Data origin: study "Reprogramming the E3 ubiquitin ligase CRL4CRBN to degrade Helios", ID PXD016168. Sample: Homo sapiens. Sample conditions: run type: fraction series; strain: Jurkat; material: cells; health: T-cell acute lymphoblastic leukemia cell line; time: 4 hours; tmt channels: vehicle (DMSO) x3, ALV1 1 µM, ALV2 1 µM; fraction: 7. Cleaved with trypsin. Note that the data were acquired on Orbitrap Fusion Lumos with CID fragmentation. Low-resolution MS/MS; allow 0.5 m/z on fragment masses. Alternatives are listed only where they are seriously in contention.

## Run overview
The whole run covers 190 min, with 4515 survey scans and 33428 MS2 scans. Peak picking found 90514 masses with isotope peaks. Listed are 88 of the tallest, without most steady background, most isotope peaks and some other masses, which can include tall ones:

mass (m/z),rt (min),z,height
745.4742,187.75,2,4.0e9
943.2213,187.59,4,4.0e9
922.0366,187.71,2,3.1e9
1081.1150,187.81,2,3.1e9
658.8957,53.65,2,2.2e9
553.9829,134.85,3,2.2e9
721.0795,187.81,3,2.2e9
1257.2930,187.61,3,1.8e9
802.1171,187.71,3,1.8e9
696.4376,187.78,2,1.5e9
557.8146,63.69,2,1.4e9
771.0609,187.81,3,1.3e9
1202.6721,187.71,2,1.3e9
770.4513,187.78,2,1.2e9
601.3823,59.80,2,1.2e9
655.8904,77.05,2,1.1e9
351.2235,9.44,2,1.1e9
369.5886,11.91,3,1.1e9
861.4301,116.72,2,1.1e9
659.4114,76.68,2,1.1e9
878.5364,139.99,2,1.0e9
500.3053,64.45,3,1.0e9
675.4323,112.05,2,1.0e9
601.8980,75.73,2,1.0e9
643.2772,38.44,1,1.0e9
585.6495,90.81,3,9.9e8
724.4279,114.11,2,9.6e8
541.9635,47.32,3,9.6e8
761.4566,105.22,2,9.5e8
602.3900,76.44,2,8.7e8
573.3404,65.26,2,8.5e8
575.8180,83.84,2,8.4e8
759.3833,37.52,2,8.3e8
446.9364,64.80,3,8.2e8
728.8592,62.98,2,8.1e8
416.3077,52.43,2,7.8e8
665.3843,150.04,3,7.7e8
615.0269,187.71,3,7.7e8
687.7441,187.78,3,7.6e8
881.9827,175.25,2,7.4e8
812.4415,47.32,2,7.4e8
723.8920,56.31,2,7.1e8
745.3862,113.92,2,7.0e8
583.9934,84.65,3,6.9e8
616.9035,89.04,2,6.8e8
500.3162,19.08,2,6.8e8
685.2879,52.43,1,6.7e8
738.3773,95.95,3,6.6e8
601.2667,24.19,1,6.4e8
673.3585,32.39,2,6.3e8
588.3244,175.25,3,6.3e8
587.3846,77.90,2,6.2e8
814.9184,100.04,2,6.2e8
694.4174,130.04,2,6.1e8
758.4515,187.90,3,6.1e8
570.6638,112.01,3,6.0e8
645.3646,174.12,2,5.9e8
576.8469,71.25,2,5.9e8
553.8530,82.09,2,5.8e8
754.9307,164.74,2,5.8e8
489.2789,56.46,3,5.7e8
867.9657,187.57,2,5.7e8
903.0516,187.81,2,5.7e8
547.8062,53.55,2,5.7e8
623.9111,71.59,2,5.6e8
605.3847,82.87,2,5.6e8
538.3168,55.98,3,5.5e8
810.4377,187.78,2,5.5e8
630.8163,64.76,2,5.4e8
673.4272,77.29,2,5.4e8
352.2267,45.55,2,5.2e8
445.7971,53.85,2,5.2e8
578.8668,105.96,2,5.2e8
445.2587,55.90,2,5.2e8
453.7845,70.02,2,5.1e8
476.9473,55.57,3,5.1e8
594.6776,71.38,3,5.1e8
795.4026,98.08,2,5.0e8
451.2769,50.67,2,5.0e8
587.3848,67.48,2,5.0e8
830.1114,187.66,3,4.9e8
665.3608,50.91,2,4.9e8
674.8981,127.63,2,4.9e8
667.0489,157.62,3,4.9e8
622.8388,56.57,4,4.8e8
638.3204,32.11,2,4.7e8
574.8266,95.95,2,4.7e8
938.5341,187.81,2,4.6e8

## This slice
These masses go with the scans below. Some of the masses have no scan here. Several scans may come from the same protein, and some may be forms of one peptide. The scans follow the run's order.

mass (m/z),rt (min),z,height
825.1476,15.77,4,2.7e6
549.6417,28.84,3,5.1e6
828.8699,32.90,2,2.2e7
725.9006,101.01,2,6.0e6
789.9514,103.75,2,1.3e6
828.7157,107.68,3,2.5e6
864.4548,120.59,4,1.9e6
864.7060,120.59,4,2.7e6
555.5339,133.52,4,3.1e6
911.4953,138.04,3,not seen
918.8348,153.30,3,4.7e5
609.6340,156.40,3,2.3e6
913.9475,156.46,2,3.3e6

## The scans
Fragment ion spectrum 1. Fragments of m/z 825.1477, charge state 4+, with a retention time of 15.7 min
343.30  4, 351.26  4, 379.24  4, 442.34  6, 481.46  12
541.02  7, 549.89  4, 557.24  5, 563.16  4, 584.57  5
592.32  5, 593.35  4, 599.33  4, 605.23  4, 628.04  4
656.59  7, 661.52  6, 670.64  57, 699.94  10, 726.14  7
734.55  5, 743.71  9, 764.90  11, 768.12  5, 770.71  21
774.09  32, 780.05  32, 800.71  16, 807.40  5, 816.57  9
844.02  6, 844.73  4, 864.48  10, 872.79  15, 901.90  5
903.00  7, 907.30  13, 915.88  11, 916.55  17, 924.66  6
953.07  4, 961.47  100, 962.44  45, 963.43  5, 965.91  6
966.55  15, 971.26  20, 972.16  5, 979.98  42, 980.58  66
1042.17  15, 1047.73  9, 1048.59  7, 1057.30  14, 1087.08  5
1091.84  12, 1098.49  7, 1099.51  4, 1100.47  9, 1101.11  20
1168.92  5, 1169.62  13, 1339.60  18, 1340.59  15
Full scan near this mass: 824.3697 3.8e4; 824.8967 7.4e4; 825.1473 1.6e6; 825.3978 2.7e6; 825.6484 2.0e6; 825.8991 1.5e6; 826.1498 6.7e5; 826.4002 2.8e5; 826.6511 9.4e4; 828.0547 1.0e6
Peaks accounted for: 592.32 y6; 807.40 y8 +SQ; 864.48 y9 +G; 961.47 y10 +P; 481.46 y10^2+; 1098.49 y11 +H; 549.89 y11^2+; 1339.60 y14 +PGS; 670.64 y14^2+; 343.30 b1 +[TMT6plex]-L; 442.34 b2 +V; 656.59 b12^2+; 699.94 b13^2+ +S; 743.71 b14^2+ +S; 800.71 b15^2+ +N; 844.02 b16^2+ +S; 872.79 b17^2+ +G; 915.88 b18^2+ +S; 780.05 b23^3+; 1042.17 b32^3+; 971.26 b19-H2O^2+; 907.30 y19^2+ or b18-H2O^2+; 979.98 b19^2+ or b30^3+; 1100.47 b22^2+ or y24-H2O^2+; 962.44 y10 M+1; 1099.51 y11 M+1; 1340.59 y14 M+1
Putative IDs:
  [TMT6plex]-LVPRPGSGSSSGSSNSGSQPGSHPGSQSGSGER [firm]
From: Mitogen-activated protein kinase kinase kinase kinase 4 (MAP4K4, O95819)

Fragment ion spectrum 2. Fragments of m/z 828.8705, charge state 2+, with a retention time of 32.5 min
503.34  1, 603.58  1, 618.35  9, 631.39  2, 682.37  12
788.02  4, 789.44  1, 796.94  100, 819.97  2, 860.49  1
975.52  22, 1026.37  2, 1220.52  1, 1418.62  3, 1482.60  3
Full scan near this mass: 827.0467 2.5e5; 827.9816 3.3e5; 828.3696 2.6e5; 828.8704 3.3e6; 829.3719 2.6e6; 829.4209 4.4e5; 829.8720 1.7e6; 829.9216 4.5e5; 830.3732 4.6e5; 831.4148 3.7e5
Peaks accounted for: 682.37 y6; 503.34 b2 +[TMT6plex]-SW; 631.39 b3 +Q; 789.44 b5 +GT; 860.49 b6 +A; 975.52 b7 +D; 1220.52 b10 +GGM; 1482.60 b12 +M[Oxidation]D; 819.97 precursor-H2O^2+
Putative IDs:
  [TMT6plex]-SWQGTADGGMM[Oxidation]DR [good]
  [TMT6plex]-SWQGTADGGM[Oxidation]MDR [speculative]
From: Scaffold attachment factor B1 (SAFB, Q15424)

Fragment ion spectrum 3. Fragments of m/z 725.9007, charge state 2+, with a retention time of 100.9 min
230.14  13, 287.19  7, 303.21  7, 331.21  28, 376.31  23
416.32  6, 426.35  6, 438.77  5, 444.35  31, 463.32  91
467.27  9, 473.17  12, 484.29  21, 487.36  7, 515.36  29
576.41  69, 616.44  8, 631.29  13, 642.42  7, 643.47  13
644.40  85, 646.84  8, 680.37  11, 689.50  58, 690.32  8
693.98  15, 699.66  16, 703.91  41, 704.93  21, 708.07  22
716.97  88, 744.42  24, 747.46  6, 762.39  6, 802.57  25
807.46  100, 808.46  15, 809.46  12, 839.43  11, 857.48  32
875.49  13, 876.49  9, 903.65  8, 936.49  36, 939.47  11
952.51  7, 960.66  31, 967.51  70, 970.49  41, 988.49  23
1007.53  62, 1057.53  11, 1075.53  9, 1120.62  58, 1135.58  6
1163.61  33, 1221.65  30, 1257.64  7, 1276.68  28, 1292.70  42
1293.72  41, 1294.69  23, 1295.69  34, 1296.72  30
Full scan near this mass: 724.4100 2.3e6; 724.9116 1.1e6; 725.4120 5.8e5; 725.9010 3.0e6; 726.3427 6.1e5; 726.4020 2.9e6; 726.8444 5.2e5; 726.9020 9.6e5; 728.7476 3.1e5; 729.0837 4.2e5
Peaks accounted for: 484.29 y4; 807.46 y6 +YC[Carbamidomethyl]; 936.49 y7 +E; 1007.53 y8 +A; 1120.62 y9 +L; 331.21 b1 +[TMT6plex]-T; 444.35 b2 +L; 515.36 b3 +A; 967.51 b6 +EYC[Carbamidomethyl]; 1163.61 b8 +PV; 1276.68 b9 +L; 467.27 y4-NH3; 426.35 b2-H2O; 303.21 a1; 416.32 a2; 487.36 a3; 616.44 a4; 939.47 a6; 1135.58 a8; 644.40 y5 or b4; 716.97 precursor-H2O^2+; 808.46 y6 M+1
Putative IDs:
  [TMT6plex]-TLAEYC[Carbamidomethyl]PVLR [firm]
From: F-box/LRR-repeat protein 15 (FBXL15, Q9H469)

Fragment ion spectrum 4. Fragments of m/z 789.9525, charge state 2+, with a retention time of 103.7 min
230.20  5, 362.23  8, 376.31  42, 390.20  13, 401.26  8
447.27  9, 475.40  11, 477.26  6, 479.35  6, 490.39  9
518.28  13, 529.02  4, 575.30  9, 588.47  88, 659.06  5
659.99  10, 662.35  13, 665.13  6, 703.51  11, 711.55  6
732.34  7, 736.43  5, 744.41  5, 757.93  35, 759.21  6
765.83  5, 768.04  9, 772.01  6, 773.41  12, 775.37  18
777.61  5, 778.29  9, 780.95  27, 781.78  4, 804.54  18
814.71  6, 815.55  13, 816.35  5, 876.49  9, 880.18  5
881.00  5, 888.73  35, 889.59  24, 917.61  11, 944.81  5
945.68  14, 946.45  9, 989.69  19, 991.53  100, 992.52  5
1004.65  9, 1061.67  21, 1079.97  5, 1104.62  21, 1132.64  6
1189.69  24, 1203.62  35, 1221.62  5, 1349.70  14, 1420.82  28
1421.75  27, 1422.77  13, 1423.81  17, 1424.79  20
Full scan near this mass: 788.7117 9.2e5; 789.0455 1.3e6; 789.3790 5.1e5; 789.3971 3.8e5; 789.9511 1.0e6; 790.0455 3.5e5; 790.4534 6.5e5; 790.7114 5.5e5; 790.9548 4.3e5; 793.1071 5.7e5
Peaks accounted for: 376.31 y1 +K[TMT6plex]; 475.40 y2 +V; 588.47 y3 +L; 703.51 y4 +D; 804.54 y5 +T; 917.61 y6 +I; 1004.65 y7 +S; 1061.67 y8 +G; 1132.64 y9 +A; 1189.69 y10 +G; 390.20 b1 +[TMT6plex]-C[Carbamidomethyl]; 447.27 b2 +G; 518.28 b3 +A; 575.30 b4 +G; 662.35 b5 +S; 775.37 b6 +I; 876.49 b7 +T; 991.53 b8 +D; 1104.62 b9 +L; 1203.62 b10 +V; 362.23 a1; 490.39 a3; 780.95 precursor-H2O^2+; 992.52 b8 M+1
Putative IDs:
  [TMT6plex]-C[Carbamidomethyl]GAGSITDLVK[TMT6plex] [firm]
From: Mitogen-activated protein kinase kinase kinase kinase 4 (MAP4K4, O95819)

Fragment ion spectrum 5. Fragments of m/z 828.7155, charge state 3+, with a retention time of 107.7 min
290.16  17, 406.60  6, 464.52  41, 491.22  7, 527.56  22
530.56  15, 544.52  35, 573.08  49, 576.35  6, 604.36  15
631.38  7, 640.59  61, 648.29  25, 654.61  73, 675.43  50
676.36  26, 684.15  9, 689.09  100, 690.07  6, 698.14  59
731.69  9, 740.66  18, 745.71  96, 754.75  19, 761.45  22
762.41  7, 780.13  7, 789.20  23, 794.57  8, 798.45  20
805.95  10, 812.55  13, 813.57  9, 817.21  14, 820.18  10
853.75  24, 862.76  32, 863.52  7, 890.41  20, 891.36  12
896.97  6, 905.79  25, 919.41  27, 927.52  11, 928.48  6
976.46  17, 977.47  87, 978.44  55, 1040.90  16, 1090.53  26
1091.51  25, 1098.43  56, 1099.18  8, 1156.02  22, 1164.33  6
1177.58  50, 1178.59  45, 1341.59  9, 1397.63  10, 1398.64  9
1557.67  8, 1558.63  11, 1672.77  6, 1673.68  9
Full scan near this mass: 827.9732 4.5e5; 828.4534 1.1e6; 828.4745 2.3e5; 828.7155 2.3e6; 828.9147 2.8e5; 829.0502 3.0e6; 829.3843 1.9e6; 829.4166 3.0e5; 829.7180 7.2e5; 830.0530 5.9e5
Peaks accounted for: 290.16 y2 +DR; 648.29 y5 +NED; 761.45 y6 +L; 890.41 y7 +E; 977.47 y8 +S; 1090.53 y9 +I; 1177.58 y10 +S; 1397.63 y12 +GY; 1557.67 y13 +C[Carbamidomethyl]; 1672.77 y14 +D; 905.79 y15^2+ +H; 491.22 b2 +[TMT6plex]-FN; 604.36 b3 +L; 675.43 b4 +A; 812.55 b5 +H; 406.60 b5^2+; 927.52 b6 +D; 464.52 b6^2+; 544.52 b7^2+ +C[Carbamidomethyl]; 573.08 b8^2+ +G; 654.61 b9^2+ +Y; 698.14 b10^2+ +S; 754.75 b11^2+ +I; 862.76 b13^2+ +SE; 919.41 b14^2+ +L; 976.46 b15^2+ +N; 1040.90 b16^2+ +E; 1098.43 b17^2+ +D; 631.38 y5-NH3; 794.57 b5-H2O; 689.09 b10-H2O^2+; 576.35 a3; 676.36 b4 M+1; 762.41 y6 M+1; 891.36 y7 M+1; 928.48 b6 M+1; 978.44 y8 M+1; 1178.59 y10 M+1; 1398.64 y12 M+1
Putative IDs:
  [TMT6plex]-FNLAHDC[Carbamidomethyl]GYSISELNEDDR [firm]
From: Centrosome-associated protein ALMS1 (ALMS1, Q8TCU4)

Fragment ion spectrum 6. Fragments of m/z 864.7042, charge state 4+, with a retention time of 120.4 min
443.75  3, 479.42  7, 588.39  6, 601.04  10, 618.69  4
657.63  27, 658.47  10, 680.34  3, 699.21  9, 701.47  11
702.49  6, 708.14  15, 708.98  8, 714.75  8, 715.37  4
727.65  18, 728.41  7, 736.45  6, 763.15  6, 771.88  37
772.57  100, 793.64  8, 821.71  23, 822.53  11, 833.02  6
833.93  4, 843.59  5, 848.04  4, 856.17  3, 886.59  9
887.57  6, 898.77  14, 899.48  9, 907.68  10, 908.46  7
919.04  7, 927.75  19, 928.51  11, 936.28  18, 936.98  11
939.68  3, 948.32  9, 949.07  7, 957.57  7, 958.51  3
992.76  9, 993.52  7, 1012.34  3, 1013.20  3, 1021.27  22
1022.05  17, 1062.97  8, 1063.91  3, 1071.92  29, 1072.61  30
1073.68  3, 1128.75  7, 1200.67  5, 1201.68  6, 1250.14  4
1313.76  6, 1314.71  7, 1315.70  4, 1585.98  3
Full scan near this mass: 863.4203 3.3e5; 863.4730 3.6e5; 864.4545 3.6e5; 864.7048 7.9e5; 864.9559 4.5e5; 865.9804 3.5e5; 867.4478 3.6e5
Peaks accounted for: 1201.68 y8; 680.34 y10^2+ +GT; 772.57 y12^2+ +PS; 936.28 y15^2+ +QTV; 1071.92 y18^2+ +TGL; 1250.14 y21^2+ +DQI; 588.39 b4; 701.47 b5 +L; 886.59 b7 +GQ; 957.57 b8 +A; 1072.61 b9 +D; 1200.67 b10 +Q; 1313.76 b11 +I; 657.63 b11^2+; 708.14 b12^2+ +T; 907.68 b16^2+; 927.75 y15-H2O^2+; 1062.97 y18-H2O^2+; 939.68 b8-H2O; 848.04 b15-H2O^2+; 898.77 b16-H2O^2+; 948.32 b17-H2O^2+; 702.49 b5 M+1; 887.57 b7 M+1; 958.51 b8 M+1; 1073.68 b9 M+1
Putative IDs:
  [TMT6plex]-ISSALGQADQITGLQTVPSGTYSHGEN[Deamidated]HK[TMT6plex] [fair]
  [TMT6plex]-ISSALGQADQ[Deamidated]ITGLQTVPSGTYSHGENHK[TMT6plex] [speculative]
From: Centrosome-associated protein ALMS1 (ALMS1, Q8TCU4)

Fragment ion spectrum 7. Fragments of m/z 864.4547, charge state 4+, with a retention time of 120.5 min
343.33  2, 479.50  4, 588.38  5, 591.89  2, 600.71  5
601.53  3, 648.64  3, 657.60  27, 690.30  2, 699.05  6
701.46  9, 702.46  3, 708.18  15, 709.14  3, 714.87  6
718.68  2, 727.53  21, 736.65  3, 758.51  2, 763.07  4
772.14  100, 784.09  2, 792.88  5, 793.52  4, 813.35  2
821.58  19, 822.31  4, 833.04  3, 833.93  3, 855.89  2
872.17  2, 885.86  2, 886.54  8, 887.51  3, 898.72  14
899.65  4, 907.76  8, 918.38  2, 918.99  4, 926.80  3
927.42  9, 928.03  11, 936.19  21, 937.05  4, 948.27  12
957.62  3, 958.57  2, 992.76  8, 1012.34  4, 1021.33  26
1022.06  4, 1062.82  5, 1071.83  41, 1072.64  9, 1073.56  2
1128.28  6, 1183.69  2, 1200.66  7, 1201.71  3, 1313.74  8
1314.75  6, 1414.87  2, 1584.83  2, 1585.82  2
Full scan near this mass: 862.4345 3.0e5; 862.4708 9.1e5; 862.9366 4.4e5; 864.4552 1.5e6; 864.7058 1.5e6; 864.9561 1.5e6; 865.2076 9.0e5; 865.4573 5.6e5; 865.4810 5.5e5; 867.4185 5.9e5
Peaks accounted for: 813.35 y5; 772.14 y12^2+; 821.58 y13^2+ +V; 936.19 y15^2+ +QT; 992.76 y16^2+ +L; 1021.33 y17^2+ +G; 1071.83 y18^2+ +T; 343.33 b1 +[TMT6plex]-I; 588.38 b4 +SSA; 701.46 b5 +L; 758.51 b6 +G; 886.54 b7 +Q; 957.62 b8 +A; 1313.74 b11 +DQI; 657.60 b11^2+; 708.18 b12^2+ +T; 1584.83 b14 +GL; 792.88 b14^2+; 907.76 b16^2+ +QT; 784.09 b14-H2O^2+; 898.72 b16-H2O^2+; 948.27 b17-H2O^2+; 927.42 y15-NH3^2+ or y15-H2O^2+; 702.46 b5 M+1; 887.51 b7 M+1; 958.57 b8 M+1; 1314.75 b11 M+1; 1585.82 b14 M+1
Putative IDs:
  [TMT6plex]-ISSALGQADQITGLQTVPSGTYSHGENHK[TMT6plex] [firm]
From: Centrosome-associated protein ALMS1 (ALMS1, Q8TCU4)

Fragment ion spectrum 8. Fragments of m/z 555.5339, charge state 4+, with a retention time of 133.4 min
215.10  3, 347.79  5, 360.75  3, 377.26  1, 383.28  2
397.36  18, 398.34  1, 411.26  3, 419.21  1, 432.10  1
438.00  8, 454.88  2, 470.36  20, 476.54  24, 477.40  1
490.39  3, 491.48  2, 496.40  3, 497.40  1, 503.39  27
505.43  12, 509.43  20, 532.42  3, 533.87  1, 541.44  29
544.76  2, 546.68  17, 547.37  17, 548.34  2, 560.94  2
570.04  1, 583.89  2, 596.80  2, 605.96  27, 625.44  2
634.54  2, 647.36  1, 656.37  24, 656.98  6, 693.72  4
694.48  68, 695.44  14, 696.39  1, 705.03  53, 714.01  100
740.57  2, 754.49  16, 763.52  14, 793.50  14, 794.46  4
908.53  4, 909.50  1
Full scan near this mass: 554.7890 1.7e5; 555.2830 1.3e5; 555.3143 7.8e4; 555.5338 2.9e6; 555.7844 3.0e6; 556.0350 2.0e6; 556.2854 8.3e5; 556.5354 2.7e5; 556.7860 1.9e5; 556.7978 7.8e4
Peaks accounted for: 360.75 y6^2+; 411.26 y7^2+ +T; 541.44 y9^2+ +EM; 605.96 y10^2+ +E; 656.37 y11^2+ +T; 438.00 y11^3+; 714.01 y12^2+ +D; 763.52 y13^2+ +V; 509.43 y13^3+; 490.39 b2 +[TMT6plex]-FL; 547.37 b3 +G; 694.48 b4 +F; 793.50 b5 +V; 397.36 b5^2+; 908.53 b6 +D; 505.43 b7^2+ +T; 634.54 b9^2+ +EE; 532.42 y9-H2O^2+; 705.03 y12-H2O^2+; 754.49 y13-H2O^2+; 476.54 y12^3+ or y8^2+; 548.34 b3 M+1; 695.44 b4 M+1; 794.46 b5 M+1; 909.50 b6 M+1
Putative IDs:
  [TMT6plex]-FLGFVDTEEMTGTHLHR [firm]
From: Zinc finger MYM-type protein 1 (ZMYM1, Q5SVZ6)

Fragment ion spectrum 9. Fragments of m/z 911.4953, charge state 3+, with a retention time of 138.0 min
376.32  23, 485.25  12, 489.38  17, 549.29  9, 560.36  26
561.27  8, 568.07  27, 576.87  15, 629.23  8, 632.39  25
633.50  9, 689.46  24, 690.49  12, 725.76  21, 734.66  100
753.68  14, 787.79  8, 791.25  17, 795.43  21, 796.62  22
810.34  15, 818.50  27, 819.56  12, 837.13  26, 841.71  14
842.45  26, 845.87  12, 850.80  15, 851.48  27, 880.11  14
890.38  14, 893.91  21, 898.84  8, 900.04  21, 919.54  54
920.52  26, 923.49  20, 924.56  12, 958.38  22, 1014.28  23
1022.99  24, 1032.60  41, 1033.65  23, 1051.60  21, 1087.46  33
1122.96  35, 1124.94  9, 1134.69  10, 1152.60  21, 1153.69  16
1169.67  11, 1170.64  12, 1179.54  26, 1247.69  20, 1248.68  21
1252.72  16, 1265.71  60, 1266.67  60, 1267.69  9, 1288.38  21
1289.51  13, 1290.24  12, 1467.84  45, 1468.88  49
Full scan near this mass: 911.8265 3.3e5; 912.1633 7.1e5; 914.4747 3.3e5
Peaks accounted for: 376.32 y1 +K[TMT6plex]; 489.38 y2 +L; 560.36 y3 +A; 689.46 y4 +E; 818.50 y5 +E; 919.54 y6 +T; 1032.60 y7 +L; 1169.67 y8 +H; 629.23 y9^2+ +S; 1467.84 y11 +PN; 734.66 y11^2+; 791.25 y12^2+ +L; 841.71 y13^2+ +T; 1124.94 y17^2+; 485.25 b3 +[TMT6plex]-PSA; 632.39 b4 +F; 795.43 b5 +Y; 923.49 b6 +Q; 1051.60 b7 +Q; 1152.60 b8 +T; 1265.71 b9 +L; 1022.99 b16^2+; 1087.46 b17^2+ +E; 1122.96 b18^2+ +A; 1134.69 b8-H2O; 1247.69 b9-H2O; 1248.68 b9-NH3; 561.27 y3 M+1; 633.50 b4 M+1; 690.49 y4 M+1; 819.56 y5 M+1; 920.52 y6 M+1; 924.56 b6 M+1; 1033.65 y7 M+1; 1153.69 b8 M+1; 1468.88 y11 M+1
Putative IDs:
  [TMT6plex]-PSAFYQQTLPNSHLTEEALK[TMT6plex] [firm]
From: Centrosome-associated protein ALMS1 (ALMS1, Q8TCU4)

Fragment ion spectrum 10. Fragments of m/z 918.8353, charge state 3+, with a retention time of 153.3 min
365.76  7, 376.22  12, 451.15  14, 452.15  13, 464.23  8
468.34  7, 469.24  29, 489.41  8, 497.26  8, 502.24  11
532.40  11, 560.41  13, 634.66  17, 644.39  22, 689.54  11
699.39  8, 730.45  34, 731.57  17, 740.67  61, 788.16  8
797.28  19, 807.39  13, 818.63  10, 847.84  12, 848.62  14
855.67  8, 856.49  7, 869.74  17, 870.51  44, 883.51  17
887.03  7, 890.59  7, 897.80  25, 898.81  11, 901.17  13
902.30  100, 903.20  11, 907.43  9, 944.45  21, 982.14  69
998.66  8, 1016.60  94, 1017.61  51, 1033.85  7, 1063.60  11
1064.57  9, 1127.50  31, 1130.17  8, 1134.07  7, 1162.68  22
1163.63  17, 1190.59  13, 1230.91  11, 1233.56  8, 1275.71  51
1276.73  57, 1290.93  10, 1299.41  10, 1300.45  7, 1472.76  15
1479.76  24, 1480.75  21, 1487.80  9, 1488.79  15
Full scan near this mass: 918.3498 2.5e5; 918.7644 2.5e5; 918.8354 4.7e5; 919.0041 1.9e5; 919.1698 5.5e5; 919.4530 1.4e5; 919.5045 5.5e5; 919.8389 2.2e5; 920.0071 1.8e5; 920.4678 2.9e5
Peaks accounted for: 376.22 y1 +K[TMT6plex]; 489.41 y2 +L; 560.41 y3 +A; 689.54 y4 +E; 1016.60 y7 +PTE; 1479.76 y11; 740.67 y11^2+; 797.28 y12^2+ +L; 497.26 b3 +[TMT6plex]-PGI; 644.39 b4 +F; 807.39 b5 +Y; 468.34 b6^2+ +Q; 1063.60 b7 +Q; 1162.68 b8 +V; 1275.71 b9 +L; 1487.80 b11 +PD; 1033.85 b16^2+; 1134.07 b18^2+ +EA; 1190.59 b19^2+ +L; 998.66 y7-H2O; 469.24 a3; 1017.61 y7 M+1; 1064.57 b7 M+1; 1163.63 b8 M+1; 1480.75 y11 M+1
Putative IDs:
  [TMT6plex]-PGIFYQQVLPDNHPTEEALK[TMT6plex] [firm]
From: Centrosome-associated protein ALMS1 (ALMS1, Q8TCU4)

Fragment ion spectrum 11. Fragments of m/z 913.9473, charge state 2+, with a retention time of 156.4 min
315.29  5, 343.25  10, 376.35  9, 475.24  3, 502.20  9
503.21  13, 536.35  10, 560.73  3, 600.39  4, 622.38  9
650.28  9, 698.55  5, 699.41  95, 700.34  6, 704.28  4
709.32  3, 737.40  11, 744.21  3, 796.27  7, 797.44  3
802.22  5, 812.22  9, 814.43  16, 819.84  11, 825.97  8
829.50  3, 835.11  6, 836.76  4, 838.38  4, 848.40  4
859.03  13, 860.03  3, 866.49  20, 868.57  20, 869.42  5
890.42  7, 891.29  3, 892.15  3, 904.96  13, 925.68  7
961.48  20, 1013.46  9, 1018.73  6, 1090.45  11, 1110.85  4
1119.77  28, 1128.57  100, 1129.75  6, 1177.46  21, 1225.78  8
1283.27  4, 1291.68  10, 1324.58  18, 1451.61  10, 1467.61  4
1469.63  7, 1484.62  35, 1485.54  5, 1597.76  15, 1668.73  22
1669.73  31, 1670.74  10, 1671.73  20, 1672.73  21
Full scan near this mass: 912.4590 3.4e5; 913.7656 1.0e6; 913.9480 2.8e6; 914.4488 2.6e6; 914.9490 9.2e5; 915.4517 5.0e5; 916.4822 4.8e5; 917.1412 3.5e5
Peaks accounted for: 376.35 y1 +K[TMT6plex]; 536.35 y2 +C[Carbamidomethyl]; 699.41 y3 +Y; 814.43 y4 +D; 961.48 y5 +F; 1090.45 y6 +E; 1177.46 y7 +S; 1324.58 y8 +F; 1484.62 y9 +C[Carbamidomethyl]; 343.25 b1 +[TMT6plex]-L; 503.21 b2 +C[Carbamidomethyl]; 650.28 b3 +F; 737.40 b4 +S; 866.49 b5 +E; 1013.46 b6 +F; 1128.57 b7 +D; 1291.68 b8 +Y; 1451.61 b9 +C[Carbamidomethyl]; 1467.61 y9-NH3; 848.40 b5-H2O; 315.29 a1; 475.24 a2; 622.38 a3; 709.32 a4; 838.38 a5; 904.96 precursor-H2O^2+; 700.34 y3 M+1; 1129.75 b7 M+1; 1485.54 y9 M+1
Putative IDs:
  [TMT6plex]-LC[Carbamidomethyl]FSEFDYC[Carbamidomethyl]K[TMT6plex] [firm]
From: Zinc finger MYM-type protein 1 (ZMYM1, Q5SVZ6)

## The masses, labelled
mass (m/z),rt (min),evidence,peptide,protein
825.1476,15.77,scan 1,[TMT6plex]-LVPRPGSGSSSGSSNSGSQPGSHPGSQSGSGER,MAP4K4
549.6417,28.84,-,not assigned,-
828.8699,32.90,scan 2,[TMT6plex]-SWQGTADGGMM[Oxidation]DR (site uncertain),SAFB
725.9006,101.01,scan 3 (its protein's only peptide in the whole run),[TMT6plex]-TLAEYC[Carbamidomethyl]PVLR,FBXL15 (rests on one peptide)
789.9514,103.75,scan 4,[TMT6plex]-C[Carbamidomethyl]GAGSITDLVK[TMT6plex],MAP4K4
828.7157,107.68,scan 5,[TMT6plex]-FNLAHDC[Carbamidomethyl]GYSISELNEDDR,ALMS1
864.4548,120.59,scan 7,[TMT6plex]-ISSALGQADQITGLQTVPSGTYSHGENHK[TMT6plex],ALMS1
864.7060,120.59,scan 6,[TMT6plex]-ISSALGQADQITGLQTVPSGTYSHGEN[Deamidated]HK[TMT6plex] (site uncertain),ALMS1
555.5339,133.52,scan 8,[TMT6plex]-FLGFVDTEEMTGTHLHR,ZMYM1
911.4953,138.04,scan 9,[TMT6plex]-PSAFYQQTLPNSHLTEEALK[TMT6plex],ALMS1
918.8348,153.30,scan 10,[TMT6plex]-PGIFYQQVLPDNHPTEEALK[TMT6plex],ALMS1
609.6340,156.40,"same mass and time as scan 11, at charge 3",[TMT6plex]-LC[Carbamidomethyl]FSEFDYC[Carbamidomethyl]K[TMT6plex],ZMYM1
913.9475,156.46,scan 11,[TMT6plex]-LC[Carbamidomethyl]FSEFDYC[Carbamidomethyl]K[TMT6plex],ZMYM1

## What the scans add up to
- Scans 1 and 4: 2 peptides of Mitogen-activated protein kinase kinase kinase kinase 4 (MAP4K4, O95819). These scans cover residues 108-118 and 671-703 of its 1239 residues.
- Scans 5, 6, 7, 9 and 10: 4 peptides of Centrosome-associated protein ALMS1 (ALMS1, Q8TCU4). These scans cover residues 867-886, 1245-1264, 2168-2196 and 2519-2537 of its 4168 residues.
- Scans 8 and 11: 2 peptides of Zinc finger MYM-type protein 1 (ZMYM1, Q5SVZ6). These scans cover residues 679-695 and 981-990 of its 1142 residues.